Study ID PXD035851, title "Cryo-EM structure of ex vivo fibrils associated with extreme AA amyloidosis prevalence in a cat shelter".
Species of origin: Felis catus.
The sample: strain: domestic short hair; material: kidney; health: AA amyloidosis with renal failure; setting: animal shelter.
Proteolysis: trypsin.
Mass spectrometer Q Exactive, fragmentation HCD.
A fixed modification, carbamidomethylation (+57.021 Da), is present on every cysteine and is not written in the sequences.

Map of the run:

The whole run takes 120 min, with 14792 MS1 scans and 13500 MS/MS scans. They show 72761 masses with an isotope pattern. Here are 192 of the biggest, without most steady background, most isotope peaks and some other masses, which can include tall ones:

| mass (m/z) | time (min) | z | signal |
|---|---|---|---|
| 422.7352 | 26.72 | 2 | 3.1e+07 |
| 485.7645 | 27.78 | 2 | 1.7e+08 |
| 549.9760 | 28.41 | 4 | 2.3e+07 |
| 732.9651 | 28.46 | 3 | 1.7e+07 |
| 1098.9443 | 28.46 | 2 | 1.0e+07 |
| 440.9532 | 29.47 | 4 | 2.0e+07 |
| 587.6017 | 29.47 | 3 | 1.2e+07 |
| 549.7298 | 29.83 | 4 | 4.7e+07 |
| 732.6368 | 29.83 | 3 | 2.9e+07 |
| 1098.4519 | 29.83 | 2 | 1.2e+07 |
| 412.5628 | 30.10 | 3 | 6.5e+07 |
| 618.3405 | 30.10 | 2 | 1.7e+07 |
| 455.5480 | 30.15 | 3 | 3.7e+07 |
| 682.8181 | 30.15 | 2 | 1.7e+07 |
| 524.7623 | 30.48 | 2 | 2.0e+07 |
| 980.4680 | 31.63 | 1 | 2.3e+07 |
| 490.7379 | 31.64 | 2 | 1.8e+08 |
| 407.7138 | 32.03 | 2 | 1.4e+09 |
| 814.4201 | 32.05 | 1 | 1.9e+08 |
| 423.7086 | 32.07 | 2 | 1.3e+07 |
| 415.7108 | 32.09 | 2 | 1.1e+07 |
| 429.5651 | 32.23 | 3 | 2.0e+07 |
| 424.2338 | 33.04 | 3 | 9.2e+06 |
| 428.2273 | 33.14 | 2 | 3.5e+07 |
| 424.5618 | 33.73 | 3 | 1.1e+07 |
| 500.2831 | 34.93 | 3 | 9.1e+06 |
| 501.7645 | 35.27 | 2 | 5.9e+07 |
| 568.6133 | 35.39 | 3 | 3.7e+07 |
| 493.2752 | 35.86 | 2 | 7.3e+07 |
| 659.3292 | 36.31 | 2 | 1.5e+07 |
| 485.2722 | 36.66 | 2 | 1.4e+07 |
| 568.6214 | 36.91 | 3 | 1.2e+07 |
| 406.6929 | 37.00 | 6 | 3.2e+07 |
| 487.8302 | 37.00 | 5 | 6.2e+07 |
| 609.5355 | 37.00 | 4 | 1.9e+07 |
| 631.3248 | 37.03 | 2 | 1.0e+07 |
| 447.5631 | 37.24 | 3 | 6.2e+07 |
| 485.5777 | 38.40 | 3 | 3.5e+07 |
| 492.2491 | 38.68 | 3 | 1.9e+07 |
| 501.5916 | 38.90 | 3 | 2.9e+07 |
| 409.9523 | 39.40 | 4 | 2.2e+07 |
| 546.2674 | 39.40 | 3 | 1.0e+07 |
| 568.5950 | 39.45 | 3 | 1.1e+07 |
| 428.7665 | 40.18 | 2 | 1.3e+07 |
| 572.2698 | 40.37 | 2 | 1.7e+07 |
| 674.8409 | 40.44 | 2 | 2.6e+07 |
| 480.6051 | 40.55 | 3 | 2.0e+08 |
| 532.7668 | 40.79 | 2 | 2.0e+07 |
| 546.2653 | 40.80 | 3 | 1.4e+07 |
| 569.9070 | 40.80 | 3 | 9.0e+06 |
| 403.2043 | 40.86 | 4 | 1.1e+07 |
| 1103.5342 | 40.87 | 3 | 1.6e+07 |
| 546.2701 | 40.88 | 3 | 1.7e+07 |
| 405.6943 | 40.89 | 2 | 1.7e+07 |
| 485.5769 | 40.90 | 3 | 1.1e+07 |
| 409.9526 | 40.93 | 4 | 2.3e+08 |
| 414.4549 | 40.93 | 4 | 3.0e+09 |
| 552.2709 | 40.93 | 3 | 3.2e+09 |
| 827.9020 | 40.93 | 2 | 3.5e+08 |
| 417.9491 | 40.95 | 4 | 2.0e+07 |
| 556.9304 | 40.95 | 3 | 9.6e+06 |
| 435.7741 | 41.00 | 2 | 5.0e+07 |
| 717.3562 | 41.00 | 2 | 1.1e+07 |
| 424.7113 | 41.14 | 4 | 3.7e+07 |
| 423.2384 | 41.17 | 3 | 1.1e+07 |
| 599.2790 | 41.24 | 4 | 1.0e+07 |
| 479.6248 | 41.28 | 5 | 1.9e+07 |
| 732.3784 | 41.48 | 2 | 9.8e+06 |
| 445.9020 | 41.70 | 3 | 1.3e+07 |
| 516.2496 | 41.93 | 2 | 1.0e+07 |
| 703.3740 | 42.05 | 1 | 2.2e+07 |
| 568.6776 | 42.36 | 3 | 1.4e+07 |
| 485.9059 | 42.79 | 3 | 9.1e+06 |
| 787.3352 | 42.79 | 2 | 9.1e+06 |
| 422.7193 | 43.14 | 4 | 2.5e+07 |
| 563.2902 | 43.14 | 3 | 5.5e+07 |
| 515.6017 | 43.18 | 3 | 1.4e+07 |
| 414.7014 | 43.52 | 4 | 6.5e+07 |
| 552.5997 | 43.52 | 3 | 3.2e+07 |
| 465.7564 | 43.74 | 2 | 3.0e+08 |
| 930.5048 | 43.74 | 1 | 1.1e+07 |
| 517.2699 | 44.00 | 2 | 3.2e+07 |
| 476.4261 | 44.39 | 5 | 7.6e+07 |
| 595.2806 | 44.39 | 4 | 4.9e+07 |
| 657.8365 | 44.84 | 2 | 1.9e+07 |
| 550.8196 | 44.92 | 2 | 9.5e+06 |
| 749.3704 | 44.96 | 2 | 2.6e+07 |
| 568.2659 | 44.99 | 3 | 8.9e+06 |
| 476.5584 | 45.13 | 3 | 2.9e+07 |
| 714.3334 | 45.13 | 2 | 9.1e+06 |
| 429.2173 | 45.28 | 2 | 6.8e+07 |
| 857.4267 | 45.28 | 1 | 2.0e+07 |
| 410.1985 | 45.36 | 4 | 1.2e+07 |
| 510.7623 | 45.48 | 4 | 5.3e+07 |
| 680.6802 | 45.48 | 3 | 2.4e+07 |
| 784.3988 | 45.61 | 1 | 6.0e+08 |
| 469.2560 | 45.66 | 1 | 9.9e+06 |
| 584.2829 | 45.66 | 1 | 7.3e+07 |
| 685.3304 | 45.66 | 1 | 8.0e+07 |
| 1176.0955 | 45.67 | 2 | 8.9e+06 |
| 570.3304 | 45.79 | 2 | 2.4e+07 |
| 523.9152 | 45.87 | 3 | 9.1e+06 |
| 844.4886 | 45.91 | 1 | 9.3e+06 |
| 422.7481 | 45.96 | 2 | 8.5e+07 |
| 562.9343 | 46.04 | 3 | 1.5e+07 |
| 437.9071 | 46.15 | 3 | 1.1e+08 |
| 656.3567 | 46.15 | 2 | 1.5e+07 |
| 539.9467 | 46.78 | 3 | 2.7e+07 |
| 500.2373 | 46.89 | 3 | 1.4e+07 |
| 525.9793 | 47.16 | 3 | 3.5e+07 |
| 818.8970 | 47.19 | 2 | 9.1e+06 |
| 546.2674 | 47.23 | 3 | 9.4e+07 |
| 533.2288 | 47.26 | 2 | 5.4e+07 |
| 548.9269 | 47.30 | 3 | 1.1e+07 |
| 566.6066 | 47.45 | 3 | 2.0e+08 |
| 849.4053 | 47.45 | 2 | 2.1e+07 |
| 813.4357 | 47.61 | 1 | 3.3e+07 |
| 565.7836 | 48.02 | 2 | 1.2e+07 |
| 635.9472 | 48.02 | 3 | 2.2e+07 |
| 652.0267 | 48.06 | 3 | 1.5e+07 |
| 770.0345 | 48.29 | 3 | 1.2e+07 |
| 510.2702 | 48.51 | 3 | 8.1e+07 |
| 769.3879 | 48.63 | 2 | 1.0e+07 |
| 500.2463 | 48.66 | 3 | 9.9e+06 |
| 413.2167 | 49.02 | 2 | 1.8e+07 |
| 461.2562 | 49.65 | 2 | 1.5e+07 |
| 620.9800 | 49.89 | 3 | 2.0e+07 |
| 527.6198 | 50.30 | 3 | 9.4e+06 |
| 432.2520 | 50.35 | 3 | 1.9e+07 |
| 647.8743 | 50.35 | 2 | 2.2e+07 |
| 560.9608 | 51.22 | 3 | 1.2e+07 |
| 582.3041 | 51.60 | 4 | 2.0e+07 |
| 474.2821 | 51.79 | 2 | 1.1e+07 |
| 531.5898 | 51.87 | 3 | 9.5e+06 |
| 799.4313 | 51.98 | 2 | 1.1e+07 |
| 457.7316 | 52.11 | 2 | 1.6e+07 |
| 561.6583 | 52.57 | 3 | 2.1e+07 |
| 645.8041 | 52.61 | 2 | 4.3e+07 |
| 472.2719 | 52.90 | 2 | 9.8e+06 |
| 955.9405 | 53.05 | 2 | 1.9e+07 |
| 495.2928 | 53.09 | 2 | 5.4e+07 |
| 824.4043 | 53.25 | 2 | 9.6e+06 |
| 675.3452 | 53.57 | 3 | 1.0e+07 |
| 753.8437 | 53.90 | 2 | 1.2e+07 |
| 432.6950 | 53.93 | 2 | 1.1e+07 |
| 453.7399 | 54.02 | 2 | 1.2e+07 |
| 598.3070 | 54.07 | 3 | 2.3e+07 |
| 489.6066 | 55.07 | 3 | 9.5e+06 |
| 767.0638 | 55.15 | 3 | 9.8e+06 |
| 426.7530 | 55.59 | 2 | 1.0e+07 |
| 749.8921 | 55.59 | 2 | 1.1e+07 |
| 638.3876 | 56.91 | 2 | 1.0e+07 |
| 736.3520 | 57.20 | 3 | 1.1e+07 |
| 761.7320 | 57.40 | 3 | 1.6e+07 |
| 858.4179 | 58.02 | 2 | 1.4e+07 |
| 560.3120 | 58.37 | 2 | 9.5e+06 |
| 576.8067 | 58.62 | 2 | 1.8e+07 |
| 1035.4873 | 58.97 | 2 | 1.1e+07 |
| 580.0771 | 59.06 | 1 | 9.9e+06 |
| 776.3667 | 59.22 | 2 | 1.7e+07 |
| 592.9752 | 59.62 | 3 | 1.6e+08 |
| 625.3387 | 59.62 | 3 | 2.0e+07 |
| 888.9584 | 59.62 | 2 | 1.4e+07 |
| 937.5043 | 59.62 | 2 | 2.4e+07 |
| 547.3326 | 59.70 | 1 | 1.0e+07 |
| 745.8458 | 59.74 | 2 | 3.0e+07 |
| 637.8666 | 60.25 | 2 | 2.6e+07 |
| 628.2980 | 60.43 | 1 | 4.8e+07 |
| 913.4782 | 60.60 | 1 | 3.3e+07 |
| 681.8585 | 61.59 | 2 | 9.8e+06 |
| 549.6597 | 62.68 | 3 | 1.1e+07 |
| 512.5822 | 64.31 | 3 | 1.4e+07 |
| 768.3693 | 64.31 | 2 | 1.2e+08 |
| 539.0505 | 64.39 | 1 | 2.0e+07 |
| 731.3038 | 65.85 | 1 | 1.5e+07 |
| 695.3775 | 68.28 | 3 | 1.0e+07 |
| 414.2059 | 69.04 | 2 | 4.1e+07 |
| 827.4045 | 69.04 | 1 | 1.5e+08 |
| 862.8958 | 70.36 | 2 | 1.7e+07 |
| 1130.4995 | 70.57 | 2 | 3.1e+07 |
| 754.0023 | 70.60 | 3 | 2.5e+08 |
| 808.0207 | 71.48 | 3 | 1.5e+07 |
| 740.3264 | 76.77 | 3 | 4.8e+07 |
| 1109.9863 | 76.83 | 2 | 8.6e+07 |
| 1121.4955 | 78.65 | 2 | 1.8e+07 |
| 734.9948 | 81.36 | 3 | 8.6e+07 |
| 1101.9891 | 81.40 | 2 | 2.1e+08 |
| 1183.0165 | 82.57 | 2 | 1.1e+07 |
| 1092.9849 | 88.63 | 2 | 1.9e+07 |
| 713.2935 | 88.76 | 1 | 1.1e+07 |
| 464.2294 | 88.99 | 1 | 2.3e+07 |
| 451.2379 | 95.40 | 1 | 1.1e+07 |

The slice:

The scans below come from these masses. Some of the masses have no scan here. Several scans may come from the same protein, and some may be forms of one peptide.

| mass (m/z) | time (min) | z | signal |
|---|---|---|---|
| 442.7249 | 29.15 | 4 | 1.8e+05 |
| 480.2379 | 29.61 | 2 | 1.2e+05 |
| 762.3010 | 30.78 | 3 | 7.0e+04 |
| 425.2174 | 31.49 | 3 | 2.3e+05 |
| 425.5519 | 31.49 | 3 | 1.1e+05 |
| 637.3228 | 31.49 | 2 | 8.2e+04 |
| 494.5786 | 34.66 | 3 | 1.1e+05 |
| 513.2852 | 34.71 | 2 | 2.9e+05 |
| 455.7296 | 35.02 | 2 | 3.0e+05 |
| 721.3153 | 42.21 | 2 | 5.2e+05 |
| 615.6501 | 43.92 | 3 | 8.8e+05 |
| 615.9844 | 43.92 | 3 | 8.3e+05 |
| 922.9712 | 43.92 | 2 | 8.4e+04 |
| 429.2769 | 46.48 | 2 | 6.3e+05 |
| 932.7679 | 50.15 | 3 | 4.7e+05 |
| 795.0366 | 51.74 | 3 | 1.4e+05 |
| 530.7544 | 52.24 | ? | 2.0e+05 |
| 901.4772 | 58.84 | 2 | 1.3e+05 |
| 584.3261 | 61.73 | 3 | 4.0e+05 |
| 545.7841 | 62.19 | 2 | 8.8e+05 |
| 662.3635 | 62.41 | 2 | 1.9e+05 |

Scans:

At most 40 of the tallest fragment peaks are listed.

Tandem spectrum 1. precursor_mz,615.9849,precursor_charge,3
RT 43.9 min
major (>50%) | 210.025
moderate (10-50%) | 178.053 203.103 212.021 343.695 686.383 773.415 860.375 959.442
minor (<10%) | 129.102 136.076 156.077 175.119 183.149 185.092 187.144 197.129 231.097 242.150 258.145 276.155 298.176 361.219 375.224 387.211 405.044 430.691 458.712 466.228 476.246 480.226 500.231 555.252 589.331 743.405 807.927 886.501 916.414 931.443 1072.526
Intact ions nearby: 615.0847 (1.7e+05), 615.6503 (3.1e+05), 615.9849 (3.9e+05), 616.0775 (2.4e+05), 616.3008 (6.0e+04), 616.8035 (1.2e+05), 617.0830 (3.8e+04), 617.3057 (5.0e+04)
Peak labels:
y_1	175.12
SP internal	185.09
a_2	203.10
b_2	231.10
ISP internal	298.18
y_6++	343.70
y_3	361.22
y_7++	387.21
b_7++	430.69
y_4	476.25
b_8++	480.23
y_5	589.33
y_6	686.38
y_13++	743.41
y_7	773.42
y_14++	807.93
b_7	860.38
y_8	886.50
a_8	931.44
b_8	959.44
b_9	1072.53
Best hit: TEETRENVISPLDVSR via the M+1 peak, probability 0.99
Source protein: LDL receptor related protein associated protein 1 (LRPAP1, A0ABI7ZB08)

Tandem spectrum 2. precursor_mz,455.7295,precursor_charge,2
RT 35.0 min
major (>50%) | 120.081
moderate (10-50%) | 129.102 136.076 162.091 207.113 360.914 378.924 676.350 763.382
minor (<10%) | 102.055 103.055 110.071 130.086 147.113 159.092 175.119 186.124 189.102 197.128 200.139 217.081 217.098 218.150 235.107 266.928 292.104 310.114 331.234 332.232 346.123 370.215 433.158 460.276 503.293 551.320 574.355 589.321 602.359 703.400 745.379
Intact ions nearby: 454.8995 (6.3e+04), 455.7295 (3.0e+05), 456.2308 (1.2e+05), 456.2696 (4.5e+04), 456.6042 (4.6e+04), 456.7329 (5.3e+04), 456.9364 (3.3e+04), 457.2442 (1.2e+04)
Peak labels:
immonium E	102.06
immonium F	120.08
y_1-H2O	129.10
y_1-NH3	130.09
y_1	147.11
y_2-H2O	200.14
a_2	207.11
SE internal	217.08
b_2-H2O	217.10
y_2	218.15
b_2	235.11
y_3	331.23
SEE internal	346.12
SSEE internal	433.16
y_4	460.28
y_5	589.32
y_6	676.35
y_7-H2O	745.38
y_7	763.38
Best hit: FSSEELAK, probability 0.99
Source protein: LDL receptor related protein associated protein 1 (LRPAP1, A0ABI7ZB08)
Likely co-fragmented peptide: KEPPVLELEGKK, 3+, precursor 456.27. Ions: y_3 332.23, b_5 551.32, y_5 574.36, y_6 703.40

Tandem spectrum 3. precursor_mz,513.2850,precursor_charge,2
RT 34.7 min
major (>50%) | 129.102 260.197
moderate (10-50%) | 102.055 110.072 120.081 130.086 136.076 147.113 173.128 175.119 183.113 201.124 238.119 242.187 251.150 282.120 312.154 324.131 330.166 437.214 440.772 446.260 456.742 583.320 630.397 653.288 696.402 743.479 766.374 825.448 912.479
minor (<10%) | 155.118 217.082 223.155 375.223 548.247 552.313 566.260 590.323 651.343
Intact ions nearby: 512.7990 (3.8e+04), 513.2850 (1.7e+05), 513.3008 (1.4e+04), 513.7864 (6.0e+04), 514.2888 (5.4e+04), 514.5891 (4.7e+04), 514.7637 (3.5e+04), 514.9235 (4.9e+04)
Peak labels:
immonium E	102.06
immonium H	110.07
y_1-H2O	129.10
y_1-NH3	130.09
y_1	147.11
a_2	173.13
b_2-H2O	183.11
b_2	201.12
SE internal	217.08
LH-CO internal	223.16
y_2-H2O	242.19
LH internal	251.15
y_2	260.20
b_3-H2O	312.15
HAD internal	324.13
b_3	330.17
y_3	375.22
LHAD internal	437.21
y_4	446.26
y_8++	456.74
y_5	583.32
b_6	651.34
y_6	696.40
b_7	766.37
y_7	825.45
y_8	912.48
Best hit: LSELHADLK, probability 0.99
Source protein: LDL receptor related protein associated protein 1 (LRPAP1, A0ABI7ZB08)

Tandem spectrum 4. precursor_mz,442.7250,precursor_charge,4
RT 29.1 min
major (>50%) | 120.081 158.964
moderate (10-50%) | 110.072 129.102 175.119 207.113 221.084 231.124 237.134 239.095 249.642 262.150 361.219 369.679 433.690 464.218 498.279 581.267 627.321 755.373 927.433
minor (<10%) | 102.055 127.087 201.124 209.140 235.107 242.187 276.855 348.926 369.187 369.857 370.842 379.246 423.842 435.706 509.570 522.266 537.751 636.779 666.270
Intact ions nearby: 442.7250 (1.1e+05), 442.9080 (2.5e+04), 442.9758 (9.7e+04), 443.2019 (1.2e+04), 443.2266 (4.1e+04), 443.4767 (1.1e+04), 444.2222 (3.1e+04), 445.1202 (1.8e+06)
Peak labels:
immonium E	102.06
immonium H	110.07
immonium F	120.08
b_3+++	127.09
y_1	175.12
SF-CO internal	207.11
HV-CO internal	209.14
SF internal	235.11
HV internal	237.13
b_2	242.19
y_4++	249.64
y_2	262.15
y_3	361.22
y_6-H2O++	369.19
y_6-NH3++	369.68
b_3	379.25
y_7++	435.71
y_8++	464.22
y_4	498.28
y_13+++	509.57
y_9++	537.75
y_10++	581.27
y_5	627.32
y_11-H2O++	636.78
y_6	755.37
y_8	927.43
Best hit: LKHVESFGDQEHVSR, probability 0.99
Source protein: LDL receptor related protein associated protein 1 (LRPAP1, A0ABI7ZB08)

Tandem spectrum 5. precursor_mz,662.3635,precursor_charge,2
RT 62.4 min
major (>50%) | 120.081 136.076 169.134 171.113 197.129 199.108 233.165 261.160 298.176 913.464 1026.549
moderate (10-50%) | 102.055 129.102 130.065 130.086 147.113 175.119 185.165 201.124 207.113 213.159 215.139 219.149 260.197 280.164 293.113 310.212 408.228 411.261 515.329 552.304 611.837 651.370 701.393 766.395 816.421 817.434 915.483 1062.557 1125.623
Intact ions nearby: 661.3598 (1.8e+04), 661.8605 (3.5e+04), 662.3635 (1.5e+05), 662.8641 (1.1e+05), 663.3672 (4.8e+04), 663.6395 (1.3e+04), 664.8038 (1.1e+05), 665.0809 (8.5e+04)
Peak labels:
immonium E	102.06
immonium F	120.08
y_1-H2O	129.10
y_1-NH3	130.09
immonium Y	136.08
y_1	147.11
PV-CO internal	169.13
a_2	171.11
VL-CO internal	185.17
PV internal	197.13
b_2	199.11
VL internal	213.16
LF-CO internal	233.17
y_2	260.20
LF internal	261.16
b_3-H2O	280.16
YE internal	293.11
b_3	298.18
PVL internal	310.21
b_4	411.26
y_4	552.30
y_10++	611.84
y_5	651.37
y_6	766.40
y_7	913.46
y_8	1026.55
y_9	1125.62
Best hit: TPVLFDVYEIK, probability 0.99
Source protein: Annexin (ANXA11, A0ABI7Z3U0)

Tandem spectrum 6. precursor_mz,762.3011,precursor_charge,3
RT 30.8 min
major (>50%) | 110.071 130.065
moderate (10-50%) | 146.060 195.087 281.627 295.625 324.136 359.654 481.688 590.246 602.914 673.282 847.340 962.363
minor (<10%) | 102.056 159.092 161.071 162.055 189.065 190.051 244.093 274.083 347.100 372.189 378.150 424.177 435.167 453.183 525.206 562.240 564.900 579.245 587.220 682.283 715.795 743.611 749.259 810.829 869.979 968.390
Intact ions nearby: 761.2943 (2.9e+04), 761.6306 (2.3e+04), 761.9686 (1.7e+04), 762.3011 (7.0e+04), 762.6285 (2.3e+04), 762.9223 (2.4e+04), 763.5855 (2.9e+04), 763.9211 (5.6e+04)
Peak labels: no assignments
Best hit: no peptide assigned

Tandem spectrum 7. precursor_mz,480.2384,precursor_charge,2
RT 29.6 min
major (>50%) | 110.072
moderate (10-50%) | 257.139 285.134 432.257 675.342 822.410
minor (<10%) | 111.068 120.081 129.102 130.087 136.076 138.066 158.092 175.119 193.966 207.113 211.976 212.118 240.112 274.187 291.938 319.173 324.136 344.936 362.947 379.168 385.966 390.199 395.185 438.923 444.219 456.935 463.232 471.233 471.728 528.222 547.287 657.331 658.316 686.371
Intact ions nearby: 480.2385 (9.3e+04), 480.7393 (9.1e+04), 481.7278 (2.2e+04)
Peak labels:
immonium H	110.07
immonium F	120.08
y_1-NH3	158.09
y_1	175.12
a_2	257.14
b_2	285.13
y_3	319.17
b_3-H2O	395.19
y_4	432.26
parent-H2O++	471.23
parent-NH3++	471.73
b_4	528.22
y_5	547.29
y_6-H2O	657.33
y_6-NH3	658.32
y_6	675.34
y_7	822.41
Best hit: HFQDLSGR, probability 0.99
Source protein: LDL receptor related protein associated protein 1 (LRPAP1, A0ABI7ZB08)

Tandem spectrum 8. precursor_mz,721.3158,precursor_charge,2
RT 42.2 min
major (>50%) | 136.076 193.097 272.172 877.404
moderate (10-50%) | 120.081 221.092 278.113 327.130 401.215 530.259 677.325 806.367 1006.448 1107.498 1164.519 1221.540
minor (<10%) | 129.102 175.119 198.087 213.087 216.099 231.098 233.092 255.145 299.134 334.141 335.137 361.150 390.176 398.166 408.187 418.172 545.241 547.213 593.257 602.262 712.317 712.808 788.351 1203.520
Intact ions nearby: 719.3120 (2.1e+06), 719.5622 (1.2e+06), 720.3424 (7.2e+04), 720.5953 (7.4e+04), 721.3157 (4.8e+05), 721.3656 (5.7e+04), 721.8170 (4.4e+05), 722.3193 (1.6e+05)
Peak labels:
immonium F	120.08
immonium Y	136.08
y_1	175.12
a_2	193.10
GGT-H2O internal	198.09
TE-H2O internal	213.09
GGT internal	216.10
b_2	221.09
TE internal	231.10
y_2-NH3	255.15
y_2	272.17
b_3	278.11
b_4	335.14
y_3	401.22
b_5-H2O	418.17
y_4	530.26
y_9-H2O++	545.24
b_6-H2O	547.21
y_11-H2O++	602.26
y_5	677.33
parent-H2O++	712.32
parent-NH3++	712.81
y_6-H2O	788.35
y_6	806.37
y_7	877.40
y_8	1006.45
y_9	1107.50
y_10	1164.52
y_11-H2O	1203.52
y_11	1221.54
Best hit: GYGGTEAEFEEPR, probability 0.99
Source protein: LDL receptor related protein associated protein 1 (LRPAP1, A0ABI7ZB08)

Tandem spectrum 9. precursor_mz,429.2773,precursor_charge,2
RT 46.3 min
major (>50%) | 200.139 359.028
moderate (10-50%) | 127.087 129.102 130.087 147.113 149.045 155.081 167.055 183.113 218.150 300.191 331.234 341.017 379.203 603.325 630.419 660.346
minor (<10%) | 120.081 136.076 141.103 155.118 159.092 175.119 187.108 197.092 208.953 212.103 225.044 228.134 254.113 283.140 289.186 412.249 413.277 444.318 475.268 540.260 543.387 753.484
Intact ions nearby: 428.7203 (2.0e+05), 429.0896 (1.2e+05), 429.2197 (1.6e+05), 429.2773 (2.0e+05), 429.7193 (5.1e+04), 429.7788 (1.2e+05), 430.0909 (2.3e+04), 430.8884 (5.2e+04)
Peak labels:
y_1-H2O	129.10
y_1-NH3	130.09
y_1	147.11
a_2	200.14
y_2	218.15
b_2	228.13
LSV internal	300.19
y_3	331.23
LSVI internal	413.28
y_4	444.32
y_5	543.39
y_6	630.42
Best hit: NLSVILAK, probability 0.99
Source protein: LDL receptor related protein associated protein 1 (LRPAP1, A0ABI7ZB08)

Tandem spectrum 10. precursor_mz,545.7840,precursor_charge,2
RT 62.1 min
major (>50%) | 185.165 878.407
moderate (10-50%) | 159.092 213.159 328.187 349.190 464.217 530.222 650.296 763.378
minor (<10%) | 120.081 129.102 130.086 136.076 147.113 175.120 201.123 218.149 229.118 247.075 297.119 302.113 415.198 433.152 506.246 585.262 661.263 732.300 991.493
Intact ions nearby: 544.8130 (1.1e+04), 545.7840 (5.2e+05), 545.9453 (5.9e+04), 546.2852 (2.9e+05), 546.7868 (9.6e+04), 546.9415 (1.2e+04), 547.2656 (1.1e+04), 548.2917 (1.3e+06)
Peak labels:
y_1-H2O	129.10
y_1-NH3	130.09
y_1	147.11
immonium W	159.09
a_2	185.17
y_2-NH3	201.12
b_2	213.16
y_2	218.15
ID internal	229.12
DM internal	247.08
WD internal	302.11
b_3	328.19
y_3	349.19
DLW internal	415.20
WDM internal	433.15
y_4	464.22
DLWD internal	530.22
y_5	650.30
y_6	763.38
y_7	878.41
y_8	991.49
Best hit: VIDLWDMAK, probability 0.99
Source protein: LDL receptor related protein associated protein 1 (LRPAP1, A0ABI7ZB08)

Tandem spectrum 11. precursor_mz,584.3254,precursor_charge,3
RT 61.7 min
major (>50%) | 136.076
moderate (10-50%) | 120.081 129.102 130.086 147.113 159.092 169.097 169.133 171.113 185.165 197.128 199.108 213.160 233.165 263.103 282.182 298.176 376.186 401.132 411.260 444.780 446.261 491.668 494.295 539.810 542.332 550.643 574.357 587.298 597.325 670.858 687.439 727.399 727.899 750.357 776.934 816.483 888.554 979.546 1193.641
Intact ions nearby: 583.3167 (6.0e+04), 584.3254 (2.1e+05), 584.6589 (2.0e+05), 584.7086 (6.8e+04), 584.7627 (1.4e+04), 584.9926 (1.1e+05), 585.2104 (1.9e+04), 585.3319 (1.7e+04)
Relative to scan 5, this peptide measures about 427.24 Da heavier. Recurring here: scan 5's b_2, b_3, b_4 and y_1. Shifted by that mass: that scan's y_2 to 687.44 (y_6 here), y_4 to 979.55 (y_8 here), y_6 to 1193.64 (y_10 here).
Peak labels:
immonium F	120.08
y_1-H2O	129.10
y_1-NH3	130.09
immonium Y	136.08
y_1	147.11
PV-CO internal	169.13
a_2	171.11
VL-CO internal	185.17
PV internal	197.13
b_2	199.11
VL internal	213.16
FD internal	263.10
b_3	298.18
LFD internal	376.19
b_4	411.26
y_4	446.26
y_9++	539.81
y_14+++	550.64
y_5	574.36
y_10++	597.33
y_11++	670.86
y_6	687.44
y_12++	727.40
y_12++ iso1	727.90
y_13++	776.93
y_7	816.48
y_8	979.55
y_10	1193.64
Best hit: TPVLFDVYEIKDAIK, probability 0.99
Source protein: Annexin (ANXA11, A0ABI7Z3U0)

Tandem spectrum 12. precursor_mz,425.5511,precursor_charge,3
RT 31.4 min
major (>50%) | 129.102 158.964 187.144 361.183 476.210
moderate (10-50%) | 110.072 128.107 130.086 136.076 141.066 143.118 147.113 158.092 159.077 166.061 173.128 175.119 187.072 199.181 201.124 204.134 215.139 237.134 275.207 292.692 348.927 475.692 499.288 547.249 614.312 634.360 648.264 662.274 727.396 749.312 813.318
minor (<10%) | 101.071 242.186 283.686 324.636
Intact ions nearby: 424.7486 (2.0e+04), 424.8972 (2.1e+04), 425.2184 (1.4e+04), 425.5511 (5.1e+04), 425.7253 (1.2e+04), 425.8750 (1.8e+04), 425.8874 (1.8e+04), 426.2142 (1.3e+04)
Peak labels:
y_1-NH3	158.09
y_1	175.12
b_2	242.19
y_3	361.18
y_4	476.21
b_5	499.29
y_5	547.25
y_6	662.27
b_7	727.40
Best hit: LKAEGLDADGER via the M+1 peak, probability 0.98
Source protein: LDL receptor related protein associated protein 1 (LRPAP1, A0ABI7ZB08)

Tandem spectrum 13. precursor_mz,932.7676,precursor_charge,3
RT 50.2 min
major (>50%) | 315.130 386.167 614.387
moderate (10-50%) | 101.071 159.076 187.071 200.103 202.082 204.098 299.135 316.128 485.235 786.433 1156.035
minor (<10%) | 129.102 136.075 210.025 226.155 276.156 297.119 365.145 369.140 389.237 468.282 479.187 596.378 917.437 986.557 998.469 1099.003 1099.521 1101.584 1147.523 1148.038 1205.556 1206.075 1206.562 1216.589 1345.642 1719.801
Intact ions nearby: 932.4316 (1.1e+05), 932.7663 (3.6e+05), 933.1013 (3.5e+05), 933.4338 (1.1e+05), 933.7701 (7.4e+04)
Peak labels:
immonium Q	101.07
y_1-H2O	129.10
immonium Y	136.08
a_2	159.08
b_2	187.07
AQ internal	200.10
NS internal	202.08
PK internal	226.16
y_2	276.16
b_3-H2O	297.12
b_3	315.13
SNY internal	365.15
b_4-NH3	369.14
b_4	386.17
y_3	389.24
PKLE internal	468.28
NSNY internal	479.19
b_5	485.24
y_5-H2O	596.38
y_5	614.39
y_7	786.43
y_9	986.56
y_18++	998.47
y_20++	1099.00
y_10	1101.58
y_21-NH3++	1147.52
y_21++	1156.04
y_22++	1205.56
y_11	1216.59
y_12	1345.64
y_16	1719.80
Best hit: DAQAVNSNYLSDTAEDDSLGDPKLEK via the M+1 peak, probability 0.99
Source protein: LDL receptor related protein associated protein 1 (LRPAP1, A0ABI7ZB08)

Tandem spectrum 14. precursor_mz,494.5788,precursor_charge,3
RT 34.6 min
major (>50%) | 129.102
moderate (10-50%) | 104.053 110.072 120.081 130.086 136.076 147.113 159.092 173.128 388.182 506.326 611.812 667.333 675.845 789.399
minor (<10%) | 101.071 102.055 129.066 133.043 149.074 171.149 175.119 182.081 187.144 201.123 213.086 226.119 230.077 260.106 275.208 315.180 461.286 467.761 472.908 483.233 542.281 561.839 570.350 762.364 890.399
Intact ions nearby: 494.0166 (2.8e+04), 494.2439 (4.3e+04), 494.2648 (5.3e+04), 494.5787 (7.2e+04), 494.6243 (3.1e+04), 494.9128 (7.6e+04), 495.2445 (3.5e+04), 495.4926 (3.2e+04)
Peak labels:
immonium Q	101.07
immonium E	102.06
immonium M	104.05
immonium F	120.08
y_1-H2O	129.10
y_1-NH3	130.09
y_1	147.11
immonium W	159.09
b_2	260.11
y_2	275.21
y_3	461.29
y_9++	611.81
y_10-NH3++	667.33
y_10++	675.85
Best hit: MQEREEFAWKK, probability 0.99
Source protein: LDL receptor related protein associated protein 1 (LRPAP1, A0ABI7ZB08)

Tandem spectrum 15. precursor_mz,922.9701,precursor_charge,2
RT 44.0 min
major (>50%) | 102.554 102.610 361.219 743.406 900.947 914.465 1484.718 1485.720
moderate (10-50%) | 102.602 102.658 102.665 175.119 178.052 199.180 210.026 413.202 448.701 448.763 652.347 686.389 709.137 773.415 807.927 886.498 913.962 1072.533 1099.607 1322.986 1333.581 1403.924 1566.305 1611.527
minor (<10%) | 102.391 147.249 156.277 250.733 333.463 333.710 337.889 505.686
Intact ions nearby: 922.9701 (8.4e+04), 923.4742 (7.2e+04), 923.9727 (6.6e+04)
Peak labels:
y_1	175.12
y_3	361.22
SPLD internal	413.20
y_6	686.39
y_13++	743.41
y_7	773.42
y_14++	807.93
y_8	886.50
parent-H2O++	913.96
parent-NH3++	914.47
b_9	1072.53
y_10	1099.61
b_13	1484.72
b_13 iso1	1485.72
Best hit: TEETRENVISPLDVSR, probability 0.99
Source protein: LDL receptor related protein associated protein 1 (LRPAP1, A0ABI7ZB08)

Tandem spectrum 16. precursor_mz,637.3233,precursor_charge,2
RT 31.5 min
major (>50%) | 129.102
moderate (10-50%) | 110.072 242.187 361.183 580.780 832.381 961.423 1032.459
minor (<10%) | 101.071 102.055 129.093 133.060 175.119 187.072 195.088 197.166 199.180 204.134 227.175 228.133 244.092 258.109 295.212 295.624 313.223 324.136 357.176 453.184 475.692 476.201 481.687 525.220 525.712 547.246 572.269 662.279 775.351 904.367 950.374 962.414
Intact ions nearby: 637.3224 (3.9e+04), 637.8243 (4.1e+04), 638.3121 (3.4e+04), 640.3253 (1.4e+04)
Peak labels:
immonium E	102.06
y_1	175.12
EG internal	187.07
b_2	242.19
ADG internal	244.09
AEG internal	258.11
b_3-H2O	295.21
b_3	313.22
GLDA internal	357.18
y_3	361.18
y_5	547.25
y_11-NH3++	572.27
y_11++	580.78
y_6	662.28
y_7	775.35
y_8	832.38
y_9	961.42
y_10	1032.46
Best hit: LKAEGLDADGER, probability 0.99
Source protein: LDL receptor related protein associated protein 1 (LRPAP1, A0ABI7ZB08)

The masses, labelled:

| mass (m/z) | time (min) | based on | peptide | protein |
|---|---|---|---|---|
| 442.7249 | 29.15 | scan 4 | LKHVESFGDQEHVSR | LRPAP1 |
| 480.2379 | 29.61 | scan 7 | HFQDLSGR | LRPAP1 |
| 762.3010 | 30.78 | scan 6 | unknown | - |
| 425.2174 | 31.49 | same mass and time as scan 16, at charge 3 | LKAEGLDADGER | LRPAP1 |
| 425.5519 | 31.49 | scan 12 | LKAEGLDADGER via the M+1 peak | LRPAP1 |
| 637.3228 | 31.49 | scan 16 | LKAEGLDADGER | LRPAP1 |
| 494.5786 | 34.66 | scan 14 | MQEREEFAWKK | LRPAP1 |
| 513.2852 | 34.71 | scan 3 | LSELHADLK | LRPAP1 |
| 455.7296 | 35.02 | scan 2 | FSSEELAK | LRPAP1 |
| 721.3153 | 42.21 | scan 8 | GYGGTEAEFEEPR | LRPAP1 |
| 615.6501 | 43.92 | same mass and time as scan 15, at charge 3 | TEETRENVISPLDVSR | LRPAP1 |
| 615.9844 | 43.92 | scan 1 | TEETRENVISPLDVSR via the M+1 peak | LRPAP1 |
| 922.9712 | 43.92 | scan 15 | TEETRENVISPLDVSR | LRPAP1 |
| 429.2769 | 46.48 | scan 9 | NLSVILAK | LRPAP1 |
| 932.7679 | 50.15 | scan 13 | DAQAVNSNYLSDTAEDDSLGDPKLEK via the M+1 peak | LRPAP1 |
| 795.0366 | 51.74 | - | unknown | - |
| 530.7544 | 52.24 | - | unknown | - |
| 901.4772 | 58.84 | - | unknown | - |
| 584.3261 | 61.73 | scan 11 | TPVLFDVYEIKDAIK | ANXA11 |
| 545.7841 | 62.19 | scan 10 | VIDLWDMAK | LRPAP1 |
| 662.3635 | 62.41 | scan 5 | TPVLFDVYEIK | ANXA11 |

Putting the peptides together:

- Scans 1, 2, 3, 4, 7, 8, 9, 10, 12, 13, 14, 15 and 16: 11 peptides of LDL receptor related protein associated protein 1 (LRPAP1, A0ABI7ZB08). These scans cover residues 176-207, 214-221, 229-254, 319-326, 351-366, 400-421, 461-475 and 497-504 of its 513 residues.
- Scans 5 and 11: 2 peptides of Annexin (ANXA11, A0ABI7Z3U0). These scans cover residues 296-310 of its 529 residues.